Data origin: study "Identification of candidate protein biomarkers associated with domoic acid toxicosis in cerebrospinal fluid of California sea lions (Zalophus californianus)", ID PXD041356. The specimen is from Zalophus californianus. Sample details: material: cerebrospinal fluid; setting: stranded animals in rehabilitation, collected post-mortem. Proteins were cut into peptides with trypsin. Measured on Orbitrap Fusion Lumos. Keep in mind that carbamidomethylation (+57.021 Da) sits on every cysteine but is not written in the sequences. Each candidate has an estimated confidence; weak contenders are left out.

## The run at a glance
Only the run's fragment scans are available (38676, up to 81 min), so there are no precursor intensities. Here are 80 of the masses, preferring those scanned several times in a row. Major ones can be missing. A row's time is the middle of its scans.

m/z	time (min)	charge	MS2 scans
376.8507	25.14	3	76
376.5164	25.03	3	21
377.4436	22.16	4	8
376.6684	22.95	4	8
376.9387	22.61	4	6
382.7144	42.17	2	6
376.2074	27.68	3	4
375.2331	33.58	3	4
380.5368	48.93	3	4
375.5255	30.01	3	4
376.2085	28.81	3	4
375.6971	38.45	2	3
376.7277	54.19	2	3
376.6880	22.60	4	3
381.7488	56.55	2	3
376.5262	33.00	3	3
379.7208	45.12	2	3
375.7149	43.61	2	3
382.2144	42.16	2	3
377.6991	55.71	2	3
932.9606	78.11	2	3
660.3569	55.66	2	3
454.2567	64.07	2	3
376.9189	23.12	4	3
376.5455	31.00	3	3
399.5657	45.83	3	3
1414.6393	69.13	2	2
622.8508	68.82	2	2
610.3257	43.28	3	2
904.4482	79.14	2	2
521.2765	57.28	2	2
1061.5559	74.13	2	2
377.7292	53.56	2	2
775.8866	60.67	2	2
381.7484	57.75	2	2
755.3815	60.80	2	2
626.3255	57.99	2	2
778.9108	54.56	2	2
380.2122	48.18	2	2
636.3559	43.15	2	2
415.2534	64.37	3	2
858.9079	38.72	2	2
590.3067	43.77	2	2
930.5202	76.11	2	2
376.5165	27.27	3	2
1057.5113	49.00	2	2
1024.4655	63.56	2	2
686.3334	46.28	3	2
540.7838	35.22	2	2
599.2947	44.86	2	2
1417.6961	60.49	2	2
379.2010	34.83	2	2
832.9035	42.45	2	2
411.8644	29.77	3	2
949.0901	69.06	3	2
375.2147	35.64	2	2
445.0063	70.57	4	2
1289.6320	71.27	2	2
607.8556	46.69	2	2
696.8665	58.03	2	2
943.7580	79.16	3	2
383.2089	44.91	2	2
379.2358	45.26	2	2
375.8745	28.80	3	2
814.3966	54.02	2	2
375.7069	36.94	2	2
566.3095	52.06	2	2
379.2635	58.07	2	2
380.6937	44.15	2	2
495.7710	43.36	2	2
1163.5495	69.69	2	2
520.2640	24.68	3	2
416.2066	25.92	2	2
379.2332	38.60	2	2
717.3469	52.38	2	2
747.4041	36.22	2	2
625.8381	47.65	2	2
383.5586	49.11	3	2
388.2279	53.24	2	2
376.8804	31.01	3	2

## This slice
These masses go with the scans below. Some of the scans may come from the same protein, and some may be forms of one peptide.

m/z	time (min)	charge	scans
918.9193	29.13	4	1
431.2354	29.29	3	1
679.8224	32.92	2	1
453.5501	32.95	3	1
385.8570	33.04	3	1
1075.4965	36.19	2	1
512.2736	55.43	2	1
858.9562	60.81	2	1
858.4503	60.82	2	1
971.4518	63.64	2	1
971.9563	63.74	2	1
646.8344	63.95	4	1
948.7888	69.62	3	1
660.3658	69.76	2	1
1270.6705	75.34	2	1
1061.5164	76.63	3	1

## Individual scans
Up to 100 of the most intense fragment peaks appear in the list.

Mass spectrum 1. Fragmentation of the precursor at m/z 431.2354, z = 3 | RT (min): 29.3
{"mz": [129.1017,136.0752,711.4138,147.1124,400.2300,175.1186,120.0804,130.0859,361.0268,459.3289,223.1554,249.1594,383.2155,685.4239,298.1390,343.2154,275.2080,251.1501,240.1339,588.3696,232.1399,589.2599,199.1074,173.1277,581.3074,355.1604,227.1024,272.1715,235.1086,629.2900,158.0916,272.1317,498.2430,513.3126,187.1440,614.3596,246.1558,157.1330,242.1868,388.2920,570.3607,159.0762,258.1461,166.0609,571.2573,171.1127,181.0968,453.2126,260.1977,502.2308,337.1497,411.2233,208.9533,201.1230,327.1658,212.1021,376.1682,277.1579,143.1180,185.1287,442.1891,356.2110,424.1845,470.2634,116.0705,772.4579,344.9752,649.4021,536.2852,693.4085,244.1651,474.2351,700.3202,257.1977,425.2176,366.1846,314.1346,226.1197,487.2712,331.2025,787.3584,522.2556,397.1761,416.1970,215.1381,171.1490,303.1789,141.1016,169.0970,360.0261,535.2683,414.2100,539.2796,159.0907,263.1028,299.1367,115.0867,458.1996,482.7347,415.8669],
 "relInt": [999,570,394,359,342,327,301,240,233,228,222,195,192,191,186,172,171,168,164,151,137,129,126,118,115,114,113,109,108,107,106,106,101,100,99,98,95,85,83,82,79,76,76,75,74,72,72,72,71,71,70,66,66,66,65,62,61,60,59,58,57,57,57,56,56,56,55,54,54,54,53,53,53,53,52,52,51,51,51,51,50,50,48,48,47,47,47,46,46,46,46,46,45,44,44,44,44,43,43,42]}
Peak assignments: 120.0804 imm(F), 129.1017 y1-H2O, 130.0859 y1-NH3, 147.1124 y1, 240.1339 b2-H2O, 257.1977 y2-H2O, 258.1461 b2, 275.2080 y2, 298.1390 PEA internal, 314.1346 SPE internal, 343.2154 y6++, 355.1604 b3-H2O, 388.2920 y3, 411.2233 PEAL internal, 459.3289 y4, 502.2308 b4-H2O, 570.3607 y5-H2O, 588.3696 y5, 589.2599 b5-H2O, 685.4239 y6, 772.4579 y7
Best match: EKDFSPEALKK
Reliability: very high, 99%
Not ruled out: none
From: Eukaryotic translation initiation factor 3 subunit H (EIF3H, A0A6J2BB74)
Probably mixed in: KSDLHPTLPAGR (3+, m/z 431.24): 175.1186 y1, 232.1399 y2, 303.1789 y3, 400.2300 y4, 513.3126 y5, 581.3074 b5, 614.3596 y6, 711.4138 y7

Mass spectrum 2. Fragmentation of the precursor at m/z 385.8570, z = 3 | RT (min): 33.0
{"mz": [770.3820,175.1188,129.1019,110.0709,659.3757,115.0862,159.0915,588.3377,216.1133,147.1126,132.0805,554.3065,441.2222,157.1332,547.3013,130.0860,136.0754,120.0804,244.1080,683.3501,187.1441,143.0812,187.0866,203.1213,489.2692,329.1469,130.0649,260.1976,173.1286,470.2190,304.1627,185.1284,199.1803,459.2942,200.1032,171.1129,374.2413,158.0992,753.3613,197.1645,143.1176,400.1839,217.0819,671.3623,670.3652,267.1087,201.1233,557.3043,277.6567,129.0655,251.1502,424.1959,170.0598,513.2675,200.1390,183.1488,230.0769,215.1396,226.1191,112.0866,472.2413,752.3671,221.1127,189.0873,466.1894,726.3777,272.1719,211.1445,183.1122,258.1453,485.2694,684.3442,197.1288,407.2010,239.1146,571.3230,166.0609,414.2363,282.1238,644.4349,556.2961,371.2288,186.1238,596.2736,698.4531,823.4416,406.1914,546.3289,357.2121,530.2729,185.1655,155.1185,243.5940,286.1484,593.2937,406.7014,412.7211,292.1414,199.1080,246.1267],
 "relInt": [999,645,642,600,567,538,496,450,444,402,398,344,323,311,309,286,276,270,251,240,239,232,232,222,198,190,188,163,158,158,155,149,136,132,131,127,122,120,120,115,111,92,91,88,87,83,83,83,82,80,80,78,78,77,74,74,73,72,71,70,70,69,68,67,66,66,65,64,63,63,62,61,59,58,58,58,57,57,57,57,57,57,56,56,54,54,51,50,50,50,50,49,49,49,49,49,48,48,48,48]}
Peak assignments: 110.0709 imm(H), 112.0866 imm(R-NH3), 115.0862 a2, 143.0812 b2, 159.0915 imm(W), 175.1188 y1, 200.1032 b3, 221.1127 y3++, 277.6567 y4++, 286.1484 y2-H2O, 304.1627 y2, 424.1959 y3-NH3, 441.2222 y3, 470.2190 y7-NH3++, 554.3065 y4, 683.3501 y5, 752.3671 y6-H2O, 753.3613 y6-NH3, 770.3820 y6
Best match: AAGWSELHER
Reliability: very high, 99%
Not ruled out: none
From: 4a-hydroxytetrahydrobiopterin dehydratase (PCBD2, A0A6J2E1G2)

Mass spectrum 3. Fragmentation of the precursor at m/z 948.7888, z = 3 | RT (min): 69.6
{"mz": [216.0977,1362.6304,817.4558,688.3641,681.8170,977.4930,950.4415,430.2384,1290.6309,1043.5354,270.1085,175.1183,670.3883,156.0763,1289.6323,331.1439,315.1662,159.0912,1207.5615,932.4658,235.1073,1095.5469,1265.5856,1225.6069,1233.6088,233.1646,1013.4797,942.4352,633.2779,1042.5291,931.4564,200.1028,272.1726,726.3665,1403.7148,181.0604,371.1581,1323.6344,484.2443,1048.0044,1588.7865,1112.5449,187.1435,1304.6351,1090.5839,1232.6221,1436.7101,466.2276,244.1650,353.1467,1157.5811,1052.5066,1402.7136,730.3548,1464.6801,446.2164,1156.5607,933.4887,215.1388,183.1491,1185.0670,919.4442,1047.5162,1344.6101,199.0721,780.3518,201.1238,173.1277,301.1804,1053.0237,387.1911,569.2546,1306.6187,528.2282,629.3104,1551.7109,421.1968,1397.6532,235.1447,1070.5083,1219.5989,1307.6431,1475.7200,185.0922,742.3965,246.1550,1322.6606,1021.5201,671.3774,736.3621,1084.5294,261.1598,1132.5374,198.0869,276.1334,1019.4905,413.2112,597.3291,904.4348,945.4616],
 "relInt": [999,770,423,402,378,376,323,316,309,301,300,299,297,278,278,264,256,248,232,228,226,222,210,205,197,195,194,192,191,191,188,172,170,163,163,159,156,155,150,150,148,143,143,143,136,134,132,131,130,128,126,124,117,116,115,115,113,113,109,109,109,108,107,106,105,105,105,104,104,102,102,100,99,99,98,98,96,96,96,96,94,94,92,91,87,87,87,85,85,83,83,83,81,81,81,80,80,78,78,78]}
Peak assignments: 159.0912 imm(W), 175.1183 y1, 198.0869 b2-H2O, 199.0721 b2-NH3, 216.0977 b2, 272.1726 y2, 315.1662 b3, 670.3883 y6, 817.4558 y7, 932.4658 y8, 1047.5162 y19++, 1095.5469 y9, 1232.6221 y10, 1265.5856 y22++, 1289.6323 y11, 1290.6309 y11 M+1, 1306.6187 y23-NH3++, 1402.7136 y12, 1403.7148 y12 M+1
Best match: SQVYSWGSNTFGQLGHYDFPTTVPR
Reliability: very high, 99%
Not ruled out: none
From: Alsin (ALS2, A0A6J2CNK6)

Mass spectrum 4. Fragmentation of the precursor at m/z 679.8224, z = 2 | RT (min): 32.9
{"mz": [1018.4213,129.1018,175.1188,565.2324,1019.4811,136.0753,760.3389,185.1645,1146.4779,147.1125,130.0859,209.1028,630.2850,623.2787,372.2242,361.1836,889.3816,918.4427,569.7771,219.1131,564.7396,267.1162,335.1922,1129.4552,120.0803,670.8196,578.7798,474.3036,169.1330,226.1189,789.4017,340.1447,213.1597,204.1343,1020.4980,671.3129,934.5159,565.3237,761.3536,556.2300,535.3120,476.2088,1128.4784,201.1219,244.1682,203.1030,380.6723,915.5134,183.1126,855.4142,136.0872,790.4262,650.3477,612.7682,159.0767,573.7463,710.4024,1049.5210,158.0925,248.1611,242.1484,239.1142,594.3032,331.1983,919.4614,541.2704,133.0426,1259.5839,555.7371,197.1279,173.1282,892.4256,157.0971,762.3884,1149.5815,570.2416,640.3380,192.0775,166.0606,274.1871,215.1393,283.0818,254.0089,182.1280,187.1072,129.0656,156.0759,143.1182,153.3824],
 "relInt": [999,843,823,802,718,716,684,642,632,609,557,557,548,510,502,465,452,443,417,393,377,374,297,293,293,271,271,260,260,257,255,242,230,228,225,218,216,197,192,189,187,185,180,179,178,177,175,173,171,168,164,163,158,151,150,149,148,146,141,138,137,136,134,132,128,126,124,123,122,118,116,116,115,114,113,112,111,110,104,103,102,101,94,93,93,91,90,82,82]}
Peak assignments: 120.0803 imm(F), 158.0925 y1-NH3, 175.1188 y1, 185.1645 a2, 213.1597 b2, 361.1836 y3, 380.6723 y6++, 476.2088 y4, 564.7396 y9-H2O++, 565.2324 y9-NH3++, 573.7463 y9++, 623.2787 y5, 630.2850 y10++, 670.8196 precursor-H2O++, 671.3129 precursor-NH3++, 760.3389 y6, 889.3816 y7, 1018.4213 y8, 1128.4784 y9-H2O, 1129.4552 y9-NH3, 1146.4779 y9
Best match: VLQEEHFDADR
Reliability: very high, 99%
Not ruled out: none
From: Acylamino-acid-releasing enzyme (APEH, A0A6J2CCE3)

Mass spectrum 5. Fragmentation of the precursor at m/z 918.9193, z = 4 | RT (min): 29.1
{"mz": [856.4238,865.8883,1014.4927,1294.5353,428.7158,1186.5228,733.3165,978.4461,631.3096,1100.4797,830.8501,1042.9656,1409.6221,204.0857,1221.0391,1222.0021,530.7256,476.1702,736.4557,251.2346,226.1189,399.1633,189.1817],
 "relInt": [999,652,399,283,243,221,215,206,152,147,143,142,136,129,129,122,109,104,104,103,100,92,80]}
Peak assignments: 226.1189 PQ internal, 428.7158 y8++, 631.3096 y6, 733.3165 b18++, 856.4238 y8, 865.8883 b21++, 978.4461 b23++, 1014.4927 y10, 1042.9656 b24++, 1100.4797 b25++, 1186.5228 b27++, 1221.0391 b28-H2O++, 1294.5353 b29++
Best match: KGDSSSGSGGGSSGGGSRPPAPQEDTASEAGTPQGEAQAR
Reliability: high, 90%
Not ruled out: none
From: RNA-binding protein Raly isoform X1 (RALY, A0A6J2F9V7)

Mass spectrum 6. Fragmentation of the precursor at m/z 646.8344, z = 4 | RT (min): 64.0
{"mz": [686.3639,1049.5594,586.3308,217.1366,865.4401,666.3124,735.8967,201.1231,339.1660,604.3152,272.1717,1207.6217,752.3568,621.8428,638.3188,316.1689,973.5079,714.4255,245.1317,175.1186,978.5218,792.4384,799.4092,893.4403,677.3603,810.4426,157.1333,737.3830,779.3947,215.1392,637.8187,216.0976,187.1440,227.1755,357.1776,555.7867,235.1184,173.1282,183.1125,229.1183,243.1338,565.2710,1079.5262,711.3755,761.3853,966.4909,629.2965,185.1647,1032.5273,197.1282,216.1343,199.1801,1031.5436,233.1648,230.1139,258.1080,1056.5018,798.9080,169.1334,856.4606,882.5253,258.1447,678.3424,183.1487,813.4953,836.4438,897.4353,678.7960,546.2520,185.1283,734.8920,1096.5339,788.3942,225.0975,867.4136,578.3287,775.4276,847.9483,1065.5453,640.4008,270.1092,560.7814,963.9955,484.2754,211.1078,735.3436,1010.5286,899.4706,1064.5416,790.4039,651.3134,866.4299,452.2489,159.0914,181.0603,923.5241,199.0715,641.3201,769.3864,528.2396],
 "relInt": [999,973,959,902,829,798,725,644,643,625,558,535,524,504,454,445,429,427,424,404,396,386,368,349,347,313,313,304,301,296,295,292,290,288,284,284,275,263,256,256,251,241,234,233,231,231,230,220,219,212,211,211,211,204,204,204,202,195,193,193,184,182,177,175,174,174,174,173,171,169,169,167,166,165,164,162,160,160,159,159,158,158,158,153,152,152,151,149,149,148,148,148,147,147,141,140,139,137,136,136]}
Peak assignments: 199.0715 b2-NH3, 216.0976 b2, 258.1447 y2-H2O, 528.2396 b5-H2O, 546.2520 b5, 555.7867 y10++, 604.3152 y11++, 641.3201 b6-H2O, 737.3830 y7, 790.4039 y21+++, 798.9080 y14++, 799.4092 y14++ M+1, 836.4438 y8, 973.5079 y9, 1096.5339 b20-H2O++, 1207.6217 y11
Best match: SQTQTLESLEFIPHHVGAFSVEK
Reliability: high, 90%
Not ruled out: none
From: Alsin (ALS2, A0A6J2CNK6)
Probably mixed in: SKPLTLLEYNLTMDTAK (3+, m/z 646.68): 216.1343 b2, 640.4008 b6, 666.3124 y6, 779.3947 y7, 882.5253 b8, 893.4403 y8, 1056.5018 y9

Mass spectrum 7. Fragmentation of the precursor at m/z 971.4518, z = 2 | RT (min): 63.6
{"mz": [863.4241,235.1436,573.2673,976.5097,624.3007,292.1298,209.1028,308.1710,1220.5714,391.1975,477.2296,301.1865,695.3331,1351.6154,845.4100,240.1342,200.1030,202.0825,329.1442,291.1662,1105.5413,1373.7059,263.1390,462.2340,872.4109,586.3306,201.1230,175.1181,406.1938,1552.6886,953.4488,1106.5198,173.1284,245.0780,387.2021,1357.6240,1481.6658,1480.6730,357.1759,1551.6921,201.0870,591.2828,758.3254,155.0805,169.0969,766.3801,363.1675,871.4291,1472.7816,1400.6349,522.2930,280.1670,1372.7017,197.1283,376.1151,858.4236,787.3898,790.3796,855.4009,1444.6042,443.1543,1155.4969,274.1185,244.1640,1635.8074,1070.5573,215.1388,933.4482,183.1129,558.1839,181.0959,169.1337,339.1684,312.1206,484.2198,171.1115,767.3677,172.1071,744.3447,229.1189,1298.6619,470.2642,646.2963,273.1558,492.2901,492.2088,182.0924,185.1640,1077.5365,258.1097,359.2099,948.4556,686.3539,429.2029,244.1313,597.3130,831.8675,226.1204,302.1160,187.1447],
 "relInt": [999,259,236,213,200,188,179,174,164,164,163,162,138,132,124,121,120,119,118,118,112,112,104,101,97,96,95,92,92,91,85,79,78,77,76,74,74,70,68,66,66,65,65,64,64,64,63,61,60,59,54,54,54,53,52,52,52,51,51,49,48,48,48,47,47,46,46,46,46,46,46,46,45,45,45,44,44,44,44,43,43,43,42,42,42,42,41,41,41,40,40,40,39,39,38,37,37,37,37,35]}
Peak assignments: 169.0969 PA internal, 172.1071 QA-CO internal, 200.1030 QA internal, 201.0870 AE internal, 235.1436 a2, 240.1342 PAA internal, 245.0780 DE internal, 263.1390 b2, 273.1558 y3-H2O, 291.1662 y3, 292.1298 YQ internal, 329.1442 QAE internal, 363.1675 YQA internal, 376.1151 EMD internal, 387.2021 PAAF internal, 391.1975 b3, 406.1938 y4, 462.2340 b4, 477.2296 y5, 492.2088 YQAE internal, 573.2673 b5-H2O, 591.2828 b5, 624.3007 y6, 695.3331 y7, 766.3801 y8, 831.8675 y16-NH3++, 845.4100 y9-H2O, 863.4241 y9, 976.5097 y10, 1105.5413 y11, 1220.5714 y12, 1351.6154 y13, 1480.6730 y14, 1481.6658 y14 M+1, 1551.6921 y15, 1552.6886 y15 M+1
Best match: VYQAEMDELPAAFADGSK
Reliability: very high, 99%
Not ruled out: none
From: Repulsive guidance molecule A (RGMA, A0A6J2B9D2)

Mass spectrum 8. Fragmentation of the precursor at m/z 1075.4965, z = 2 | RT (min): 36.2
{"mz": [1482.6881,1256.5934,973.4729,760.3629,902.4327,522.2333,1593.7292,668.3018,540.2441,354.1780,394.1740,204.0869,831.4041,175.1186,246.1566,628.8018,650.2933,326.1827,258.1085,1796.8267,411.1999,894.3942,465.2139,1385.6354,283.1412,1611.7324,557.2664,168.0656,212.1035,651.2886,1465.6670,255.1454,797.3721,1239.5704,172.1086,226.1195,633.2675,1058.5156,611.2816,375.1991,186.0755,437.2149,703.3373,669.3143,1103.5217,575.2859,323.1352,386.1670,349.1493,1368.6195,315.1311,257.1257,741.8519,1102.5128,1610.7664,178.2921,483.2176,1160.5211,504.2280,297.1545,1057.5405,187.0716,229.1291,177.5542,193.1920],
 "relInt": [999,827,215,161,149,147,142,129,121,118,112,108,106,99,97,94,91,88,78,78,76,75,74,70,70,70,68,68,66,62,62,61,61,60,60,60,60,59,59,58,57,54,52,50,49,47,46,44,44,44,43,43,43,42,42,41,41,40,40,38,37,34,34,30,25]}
Peak assignments: 175.1186 y1, 187.0716 GE internal, 212.1035 b3, 226.1195 QP internal, 229.1291 y2-NH3, 246.1566 y2, 255.1454 a4, 257.1257 GAAG internal, 258.1085 EQ internal, 283.1412 b4, 297.1545 PGAA internal, 315.1311 GEQ internal, 326.1827 a5, 354.1780 b5, 375.1991 y3, 386.1670 AGEQ internal, 411.1999 b6, 522.2333 b7-H2O, 540.2441 b7, 557.2664 y5-H2O, 575.2859 y5, 628.8018 y14++, 650.2933 b8-H2O, 668.3018 b8, 703.3373 y7, 741.8519 y16++, 760.3629 y8, 797.3721 y17-NH3++, 831.4041 y9, 894.3942 b10, 902.4327 y10, 973.4729 y11, 1102.5128 y12, 1103.5217 y12 M+1, 1239.5704 y14-NH3, 1256.5934 y14, 1368.6195 y15-NH3, 1385.6354 y15, 1465.6670 y16-NH3, 1482.6881 y16, 1593.7292 y17-NH3, 1610.7664 y17, 1796.8267 y19
Best match: GPGAAGEQPEPGEAAAGGAAEEAR
Reliability: very high, 99%
Not ruled out: none
From: Golgi resident protein GCP60 (ACBD3, A0A6J2EGV1)

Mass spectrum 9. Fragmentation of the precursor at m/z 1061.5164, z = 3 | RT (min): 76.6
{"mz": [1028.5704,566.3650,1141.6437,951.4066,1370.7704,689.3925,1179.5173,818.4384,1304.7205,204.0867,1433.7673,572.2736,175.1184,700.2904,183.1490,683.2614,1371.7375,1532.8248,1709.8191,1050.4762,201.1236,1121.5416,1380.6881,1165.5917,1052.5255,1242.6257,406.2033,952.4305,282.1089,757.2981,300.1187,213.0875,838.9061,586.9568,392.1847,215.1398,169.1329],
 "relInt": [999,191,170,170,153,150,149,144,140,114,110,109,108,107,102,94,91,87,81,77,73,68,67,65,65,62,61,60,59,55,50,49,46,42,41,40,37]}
Peak assignments: 175.1184 y1, 201.1236 LS internal, 406.2033 y4, 572.2736 PPVYD internal, 683.2614 b7-NH3, 689.3925 y7, 700.2904 b7, 818.4384 y8, 1028.5704 y10, 1141.6437 y11, 1304.7205 y12, 1433.7673 y13, 1532.8248 y14
Best match: NGDNVEAPPVYDSYEVEYLPIEGLLSSGR
Reliability: high, 90%
Not ruled out: none
From: Seizure protein 6 homolog isoform X1 (SEZ6, A0A6J2FMK9)

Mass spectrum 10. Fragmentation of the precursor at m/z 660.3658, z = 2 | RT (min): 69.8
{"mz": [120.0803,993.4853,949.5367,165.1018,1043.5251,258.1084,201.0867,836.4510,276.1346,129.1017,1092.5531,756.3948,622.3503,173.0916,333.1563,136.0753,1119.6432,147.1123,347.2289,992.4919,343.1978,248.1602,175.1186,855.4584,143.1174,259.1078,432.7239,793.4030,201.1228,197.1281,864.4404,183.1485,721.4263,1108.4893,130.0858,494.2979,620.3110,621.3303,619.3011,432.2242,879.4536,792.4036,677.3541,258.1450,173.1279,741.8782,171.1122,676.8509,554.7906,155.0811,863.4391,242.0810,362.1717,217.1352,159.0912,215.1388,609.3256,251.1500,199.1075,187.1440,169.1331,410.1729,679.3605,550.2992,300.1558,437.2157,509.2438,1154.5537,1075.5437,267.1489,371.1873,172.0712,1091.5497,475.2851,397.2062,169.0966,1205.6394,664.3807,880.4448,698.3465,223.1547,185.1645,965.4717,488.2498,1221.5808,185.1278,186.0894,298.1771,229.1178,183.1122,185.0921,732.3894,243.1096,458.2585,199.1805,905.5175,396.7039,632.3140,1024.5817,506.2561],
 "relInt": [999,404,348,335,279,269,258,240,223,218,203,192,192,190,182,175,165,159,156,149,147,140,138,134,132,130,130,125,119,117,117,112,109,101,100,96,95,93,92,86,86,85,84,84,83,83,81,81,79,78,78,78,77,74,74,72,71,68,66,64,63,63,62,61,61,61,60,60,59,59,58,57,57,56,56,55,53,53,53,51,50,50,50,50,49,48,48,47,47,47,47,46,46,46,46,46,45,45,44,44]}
Peak assignments: 120.0803 imm(F), 129.1017 y1-H2O, 130.0858 y1-NH3, 147.1123 y1, 173.0916 a2, 201.0867 b2, 258.1084 b3, 300.1558 EGI internal, 343.1978 a4, 347.2289 y3, 362.1717 DVF internal, 371.1873 b4, 458.2585 y4-NH3, 475.2851 y4, 622.3503 y5, 721.4263 y6, 836.4510 y7, 949.5367 y8, 1119.6432 y10
Best match: AEGILDVFQTVK
Reliability: very high, 99%
Not ruled out: none
From: Receptor-type tyrosine-protein phosphatase alpha (PTPRA, A0A6J2F8Y8)
Probably mixed in: FQGMVFDFVTK (2+, m/z 659.83): 248.1602 y2, 276.1346 b2, 333.1563 b3, 494.2979 y4, 609.3256 y5, 756.3948 y6, 855.4584 y7, 1043.5251 y9

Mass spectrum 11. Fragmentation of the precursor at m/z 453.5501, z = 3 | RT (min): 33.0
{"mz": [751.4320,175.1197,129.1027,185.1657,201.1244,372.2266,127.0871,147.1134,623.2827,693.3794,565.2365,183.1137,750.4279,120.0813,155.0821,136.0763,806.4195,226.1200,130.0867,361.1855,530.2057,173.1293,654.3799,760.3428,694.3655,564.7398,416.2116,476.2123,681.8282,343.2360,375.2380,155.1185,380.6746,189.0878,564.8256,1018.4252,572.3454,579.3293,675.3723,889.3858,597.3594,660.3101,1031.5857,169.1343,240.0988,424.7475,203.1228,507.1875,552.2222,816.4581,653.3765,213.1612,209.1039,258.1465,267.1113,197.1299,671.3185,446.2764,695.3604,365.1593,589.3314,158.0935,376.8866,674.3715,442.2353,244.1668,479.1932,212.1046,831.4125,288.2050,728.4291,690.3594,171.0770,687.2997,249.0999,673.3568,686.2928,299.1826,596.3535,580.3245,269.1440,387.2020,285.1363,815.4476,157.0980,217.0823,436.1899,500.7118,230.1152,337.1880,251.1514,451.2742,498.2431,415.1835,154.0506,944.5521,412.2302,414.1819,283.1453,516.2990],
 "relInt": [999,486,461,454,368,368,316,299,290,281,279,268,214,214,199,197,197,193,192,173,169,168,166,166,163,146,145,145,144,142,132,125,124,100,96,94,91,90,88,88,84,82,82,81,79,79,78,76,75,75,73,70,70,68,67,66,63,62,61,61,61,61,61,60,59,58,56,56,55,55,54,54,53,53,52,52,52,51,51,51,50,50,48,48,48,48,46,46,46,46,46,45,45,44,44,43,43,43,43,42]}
The same neutral mass as scan 4, at another charge and at about the same time. Recurring here: that scan's y1, y3, y4, y5, y6, y6++, y7 and y8.
Peak assignments: 120.0813 imm(F), 158.0935 y1-NH3, 175.1197 y1, 185.1657 a2, 213.1612 b2, 361.1855 y3, 380.6746 y6++, 414.1819 EHF internal, 436.1899 y7-H2O++, 476.2123 y4, 500.7118 y8-H2O++, 564.7398 y9-H2O++, 565.2365 y9-NH3++, 623.2827 y5, 760.3428 y6, 889.3858 y7, 1018.4252 y8
Best match: VLQEEHFDADR
Reliability: very high, 99%
Not ruled out: none
From: Acylamino-acid-releasing enzyme (APEH, A0A6J2CCE3)

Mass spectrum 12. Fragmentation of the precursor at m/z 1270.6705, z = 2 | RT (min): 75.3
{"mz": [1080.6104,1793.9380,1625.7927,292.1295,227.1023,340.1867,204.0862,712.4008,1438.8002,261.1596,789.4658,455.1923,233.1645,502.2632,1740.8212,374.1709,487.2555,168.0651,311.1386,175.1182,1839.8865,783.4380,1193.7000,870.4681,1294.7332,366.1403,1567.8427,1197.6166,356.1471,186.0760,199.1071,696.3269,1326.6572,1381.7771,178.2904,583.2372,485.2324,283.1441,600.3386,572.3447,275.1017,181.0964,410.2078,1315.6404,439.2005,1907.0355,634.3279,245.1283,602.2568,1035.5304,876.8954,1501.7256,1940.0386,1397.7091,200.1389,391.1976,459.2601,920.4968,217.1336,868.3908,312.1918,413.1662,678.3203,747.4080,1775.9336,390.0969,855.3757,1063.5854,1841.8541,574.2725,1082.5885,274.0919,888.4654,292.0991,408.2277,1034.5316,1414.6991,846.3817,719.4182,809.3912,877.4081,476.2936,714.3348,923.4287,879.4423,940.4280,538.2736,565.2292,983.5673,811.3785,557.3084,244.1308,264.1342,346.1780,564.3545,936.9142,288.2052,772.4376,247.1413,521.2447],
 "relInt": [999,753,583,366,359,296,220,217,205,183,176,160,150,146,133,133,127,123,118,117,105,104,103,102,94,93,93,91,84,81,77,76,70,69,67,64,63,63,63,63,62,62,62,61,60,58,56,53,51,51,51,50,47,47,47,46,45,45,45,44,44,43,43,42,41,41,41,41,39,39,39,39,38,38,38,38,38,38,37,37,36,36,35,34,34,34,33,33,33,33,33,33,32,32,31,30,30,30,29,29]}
Peak assignments: 175.1182 y1, 233.1645 a2, 261.1596 b2, 312.1918 TIP internal, 340.1867 PEL internal, 356.1471 PEE internal, 374.1709 FPE internal, 408.2277 b3, 413.1662 PEEG internal, 485.2324 y4-NH3, 487.2555 LFPE internal, 502.2632 y4, 634.3279 b5, 712.4008 y6, 719.4182 a6, 747.4080 b6, 783.4380 y7, 870.4681 y8, 888.4654 y17-H2O++, 983.5673 y9, 1063.5854 y10-NH3, 1080.6104 y10, 1193.7000 y11, 1294.7332 y12, 1381.7771 y13, 1438.8002 y14, 1567.8427 y15, 1775.9336 y17-H2O, 1793.9380 y17, 1907.0355 y18
Best match: FLFPELPEEGSTIPLSAPLPTER
Reliability: very high, 99%
Not ruled out: none
From: Alsin (ALS2, A0A6J2CNK6)

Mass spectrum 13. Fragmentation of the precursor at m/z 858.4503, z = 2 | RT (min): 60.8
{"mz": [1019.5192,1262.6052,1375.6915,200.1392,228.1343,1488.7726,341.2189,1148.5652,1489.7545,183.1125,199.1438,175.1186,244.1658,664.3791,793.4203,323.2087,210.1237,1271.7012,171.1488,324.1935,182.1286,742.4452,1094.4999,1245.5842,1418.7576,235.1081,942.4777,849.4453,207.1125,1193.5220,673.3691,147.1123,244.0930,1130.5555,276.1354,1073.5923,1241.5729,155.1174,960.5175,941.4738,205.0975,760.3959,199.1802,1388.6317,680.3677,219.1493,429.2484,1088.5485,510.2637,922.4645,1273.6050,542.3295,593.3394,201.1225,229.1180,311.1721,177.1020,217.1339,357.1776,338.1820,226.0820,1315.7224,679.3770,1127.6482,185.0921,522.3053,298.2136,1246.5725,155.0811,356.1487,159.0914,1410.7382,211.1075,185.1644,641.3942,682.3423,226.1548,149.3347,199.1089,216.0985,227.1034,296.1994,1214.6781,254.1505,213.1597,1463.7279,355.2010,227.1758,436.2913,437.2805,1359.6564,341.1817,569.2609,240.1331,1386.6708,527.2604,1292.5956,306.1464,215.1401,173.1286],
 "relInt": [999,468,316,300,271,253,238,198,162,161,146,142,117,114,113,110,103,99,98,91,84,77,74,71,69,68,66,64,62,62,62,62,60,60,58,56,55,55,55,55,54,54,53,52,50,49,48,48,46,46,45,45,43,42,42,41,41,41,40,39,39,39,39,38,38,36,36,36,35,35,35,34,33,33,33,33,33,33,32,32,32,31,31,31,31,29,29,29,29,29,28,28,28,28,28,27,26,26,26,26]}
Peak assignments: 175.1186 y1, 185.1644 VL-CO internal, 199.1089 EP-CO internal, 199.1802 LL-CO internal, 200.1392 a2, 210.1237 b2-H2O, 211.1075 b2-NH3, 213.1597 VL internal, 216.0985 NE-CO internal, 226.0820 NE-H2O internal, 227.1034 EP internal, 227.1758 LL internal, 228.1343 b2, 244.0930 NE internal, 323.2087 b3-H2O, 324.1935 b3-NH3, 338.1820 y2, 341.2189 b3, 356.1487 EPE internal, 357.1776 LNE internal, 436.2913 b4-H2O, 437.2805 b4-NH3, 510.2637 y9++, 522.3053 y4, 569.2609 PEEAAA internal, 593.3394 y5, 664.3791 y6, 679.3770 b6-H2O, 680.3677 b6-NH3, 793.4203 y7, 849.4453 precursor-H2O++, 922.4645 y8, 1019.5192 y9, 1130.5555 y10-H2O, 1148.5652 y10, 1245.5842 y11-NH3, 1262.6052 y11, 1375.6915 y12, 1488.7726 y13
Best match: QVLLNEPEEAAALYR
Reliability: high, 90%
Not ruled out: none
From: Acylamino-acid-releasing enzyme (APEH, A0A6J2CCE3)

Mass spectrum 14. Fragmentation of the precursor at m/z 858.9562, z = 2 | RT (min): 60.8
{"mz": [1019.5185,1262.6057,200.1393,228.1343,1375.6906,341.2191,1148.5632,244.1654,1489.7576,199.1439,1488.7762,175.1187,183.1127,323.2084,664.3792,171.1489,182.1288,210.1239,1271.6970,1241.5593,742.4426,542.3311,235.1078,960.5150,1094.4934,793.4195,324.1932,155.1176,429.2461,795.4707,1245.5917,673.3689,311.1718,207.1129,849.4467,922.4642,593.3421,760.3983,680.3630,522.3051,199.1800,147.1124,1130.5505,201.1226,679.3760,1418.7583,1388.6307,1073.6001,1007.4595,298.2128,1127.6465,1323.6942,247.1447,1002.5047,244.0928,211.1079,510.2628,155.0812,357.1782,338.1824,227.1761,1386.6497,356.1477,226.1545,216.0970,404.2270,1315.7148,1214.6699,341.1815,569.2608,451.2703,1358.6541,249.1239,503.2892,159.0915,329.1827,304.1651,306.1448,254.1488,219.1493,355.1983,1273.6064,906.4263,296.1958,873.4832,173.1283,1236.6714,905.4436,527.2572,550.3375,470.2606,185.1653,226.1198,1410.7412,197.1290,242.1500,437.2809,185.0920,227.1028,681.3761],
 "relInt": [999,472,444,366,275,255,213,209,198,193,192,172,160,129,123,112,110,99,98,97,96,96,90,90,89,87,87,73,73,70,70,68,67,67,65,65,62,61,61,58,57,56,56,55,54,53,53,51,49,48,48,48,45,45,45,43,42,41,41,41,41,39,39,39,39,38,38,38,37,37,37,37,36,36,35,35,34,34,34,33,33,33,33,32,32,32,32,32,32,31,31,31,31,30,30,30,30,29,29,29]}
Peak assignments: 175.1187 y1, 199.1800 LL-CO internal, 200.1393 a2, 210.1239 b2-H2O, 211.1079 b2-NH3, 216.0970 NE-CO internal, 227.1028 EP internal, 227.1761 LL internal, 228.1343 b2, 244.0928 NE internal, 323.2084 b3-H2O, 324.1932 b3-NH3, 338.1824 y2, 341.2191 b3, 356.1477 EPE internal, 357.1782 LNE internal, 437.2809 b4-NH3, 451.2703 y3, 470.2606 LLNE internal, 510.2628 y9++, 522.3051 y4, 550.3375 b5-H2O, 569.2608 PEEAAA internal, 593.3421 y5, 664.3792 y6, 679.3760 b6-H2O, 680.3630 b6-NH3, 793.4195 y7, 849.4467 precursor-H2O++, 905.4436 y8-NH3, 922.4642 y8, 1019.5185 y9, 1130.5505 y10-H2O, 1148.5632 y10, 1262.6057 y11, 1358.6541 y12-NH3, 1375.6906 y12, 1488.7762 y13
Best match: QVLLNEPEEAAALYR selected as M+1
Reliability: very high, 99%
Not ruled out: none
From: Acylamino-acid-releasing enzyme (APEH, A0A6J2CCE3)

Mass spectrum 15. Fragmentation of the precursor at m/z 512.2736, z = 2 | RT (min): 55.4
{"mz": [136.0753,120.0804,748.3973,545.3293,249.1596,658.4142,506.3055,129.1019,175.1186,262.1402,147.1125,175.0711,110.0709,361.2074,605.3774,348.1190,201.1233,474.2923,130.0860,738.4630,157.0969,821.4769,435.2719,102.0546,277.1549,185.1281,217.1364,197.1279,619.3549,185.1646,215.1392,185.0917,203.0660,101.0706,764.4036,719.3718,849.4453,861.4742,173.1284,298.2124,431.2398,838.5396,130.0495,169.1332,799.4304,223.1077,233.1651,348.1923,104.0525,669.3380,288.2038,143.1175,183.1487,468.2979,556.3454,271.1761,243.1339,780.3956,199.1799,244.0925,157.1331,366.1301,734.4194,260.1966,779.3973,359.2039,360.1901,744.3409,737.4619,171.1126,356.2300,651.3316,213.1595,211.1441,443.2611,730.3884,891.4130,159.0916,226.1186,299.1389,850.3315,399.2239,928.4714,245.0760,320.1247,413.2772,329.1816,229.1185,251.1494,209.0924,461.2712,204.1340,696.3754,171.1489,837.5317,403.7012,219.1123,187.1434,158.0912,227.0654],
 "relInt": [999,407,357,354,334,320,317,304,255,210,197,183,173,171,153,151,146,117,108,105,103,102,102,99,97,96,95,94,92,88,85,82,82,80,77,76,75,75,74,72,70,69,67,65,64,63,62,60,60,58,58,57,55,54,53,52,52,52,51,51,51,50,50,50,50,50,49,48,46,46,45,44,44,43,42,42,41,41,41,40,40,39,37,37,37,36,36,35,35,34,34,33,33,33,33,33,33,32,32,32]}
Peak assignments: 129.1019 y1-H2O, 130.0860 y1-NH3, 136.0753 imm(Y), 147.1125 y1, 175.0711 a2, 203.0660 b2, 262.1402 y2, 298.2124 LAL internal, 348.1190 b3-H2O, 348.1923 YLA internal, 361.2074 y3, 366.1301 b3, 399.2239 ALVD internal, 474.2923 y4, 545.3293 y5, 658.4142 y6, 821.4769 y7
Best match: DSYLALVDK
Reliability: very high, 99%
Not ruled out: none
From: Alsin (ALS2, A0A6J2CNK6)

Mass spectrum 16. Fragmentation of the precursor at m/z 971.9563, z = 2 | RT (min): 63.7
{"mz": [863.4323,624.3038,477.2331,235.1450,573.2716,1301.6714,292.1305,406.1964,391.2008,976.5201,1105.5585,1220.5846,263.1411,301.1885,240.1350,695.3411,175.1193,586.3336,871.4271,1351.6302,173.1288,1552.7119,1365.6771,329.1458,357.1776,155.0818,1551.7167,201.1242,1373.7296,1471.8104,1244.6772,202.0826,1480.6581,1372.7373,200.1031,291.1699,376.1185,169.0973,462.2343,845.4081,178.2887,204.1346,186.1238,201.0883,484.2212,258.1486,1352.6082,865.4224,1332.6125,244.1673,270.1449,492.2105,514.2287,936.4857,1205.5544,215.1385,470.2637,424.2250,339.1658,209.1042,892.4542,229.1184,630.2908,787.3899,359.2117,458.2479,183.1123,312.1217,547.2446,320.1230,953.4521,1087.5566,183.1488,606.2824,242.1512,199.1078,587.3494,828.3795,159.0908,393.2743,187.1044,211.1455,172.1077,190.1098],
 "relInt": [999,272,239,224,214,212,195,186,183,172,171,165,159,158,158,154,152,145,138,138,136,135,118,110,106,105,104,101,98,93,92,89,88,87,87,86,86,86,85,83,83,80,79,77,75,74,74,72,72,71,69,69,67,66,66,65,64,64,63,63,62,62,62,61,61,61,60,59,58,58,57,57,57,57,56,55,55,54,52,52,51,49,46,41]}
Peak assignments: 169.0973 PA internal, 172.1077 QA-CO internal, 183.1488 LP-CO internal, 200.1031 QA internal, 201.0883 AE internal, 211.1455 LP internal, 235.1450 a2, 240.1350 PAA internal, 263.1411 b2, 291.1699 y3, 292.1305 YQ internal, 329.1458 QAE internal, 376.1185 EMD internal, 391.2008 b3, 406.1964 y4, 462.2343 b4, 477.2331 y5, 492.2105 YQAE internal, 573.2716 b5-H2O, 624.3038 y6, 695.3411 y7, 863.4323 y9, 976.5201 y10, 1087.5566 y11-H2O, 1105.5585 y11, 1220.5846 y12, 1351.6302 y13, 1480.6581 y14, 1551.7167 y15, 1552.7119 y15 M+1
Best match: VYQAEMDELPAAFADGSK selected as M+1
Reliability: very high, 99%
Not ruled out: none
From: Repulsive guidance molecule A (RGMA, A0A6J2B9D2)

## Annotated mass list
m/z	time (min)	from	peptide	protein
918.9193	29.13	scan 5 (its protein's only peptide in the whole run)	KGDSSSGSGGGSSGGGSRPPAPQEDTASEAGTPQGEAQAR	RALY (rests on one peptide)
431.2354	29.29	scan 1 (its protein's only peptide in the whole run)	EKDFSPEALKK	EIF3H (rests on one peptide)
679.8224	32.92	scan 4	VLQEEHFDADR	APEH
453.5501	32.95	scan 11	VLQEEHFDADR	APEH
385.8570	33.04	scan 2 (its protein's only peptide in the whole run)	AAGWSELHER	PCBD2 (rests on one peptide)
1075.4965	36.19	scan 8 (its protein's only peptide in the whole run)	GPGAAGEQPEPGEAAAGGAAEEAR	ACBD3 (rests on one peptide)
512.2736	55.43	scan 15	DSYLALVDK	ALS2
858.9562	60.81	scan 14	QVLLNEPEEAAALYR selected as M+1	APEH
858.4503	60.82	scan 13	QVLLNEPEEAAALYR	APEH
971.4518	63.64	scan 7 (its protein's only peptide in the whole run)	VYQAEMDELPAAFADGSK	RGMA (rests on one peptide)
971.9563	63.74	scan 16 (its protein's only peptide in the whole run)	VYQAEMDELPAAFADGSK selected as M+1	RGMA (rests on one peptide)
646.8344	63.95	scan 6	SQTQTLESLEFIPHHVGAFSVEK	ALS2
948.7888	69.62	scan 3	SQVYSWGSNTFGQLGHYDFPTTVPR	ALS2
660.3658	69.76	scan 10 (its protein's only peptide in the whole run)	AEGILDVFQTVK	PTPRA (rests on one peptide)
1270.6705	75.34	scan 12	FLFPELPEEGSTIPLSAPLPTER	ALS2
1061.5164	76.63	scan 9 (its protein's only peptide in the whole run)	NGDNVEAPPVYDSYEVEYLPIEGLLSSGR	SEZ6 (rests on one peptide)

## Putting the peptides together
- Scans 3, 6, 12 and 15: 4 peptides of Alsin (ALS2, A0A6J2CNK6). These scans cover residues 578-602, 678-686, 1342-1364 and 1428-1450 of its 1657 residues.
- Scans 4, 11, 13 and 14: 2 peptides of Acylamino-acid-releasing enzyme (APEH, A0A6J2CCE3). These scans cover residues 29-43 and 595-605 of its 800 residues.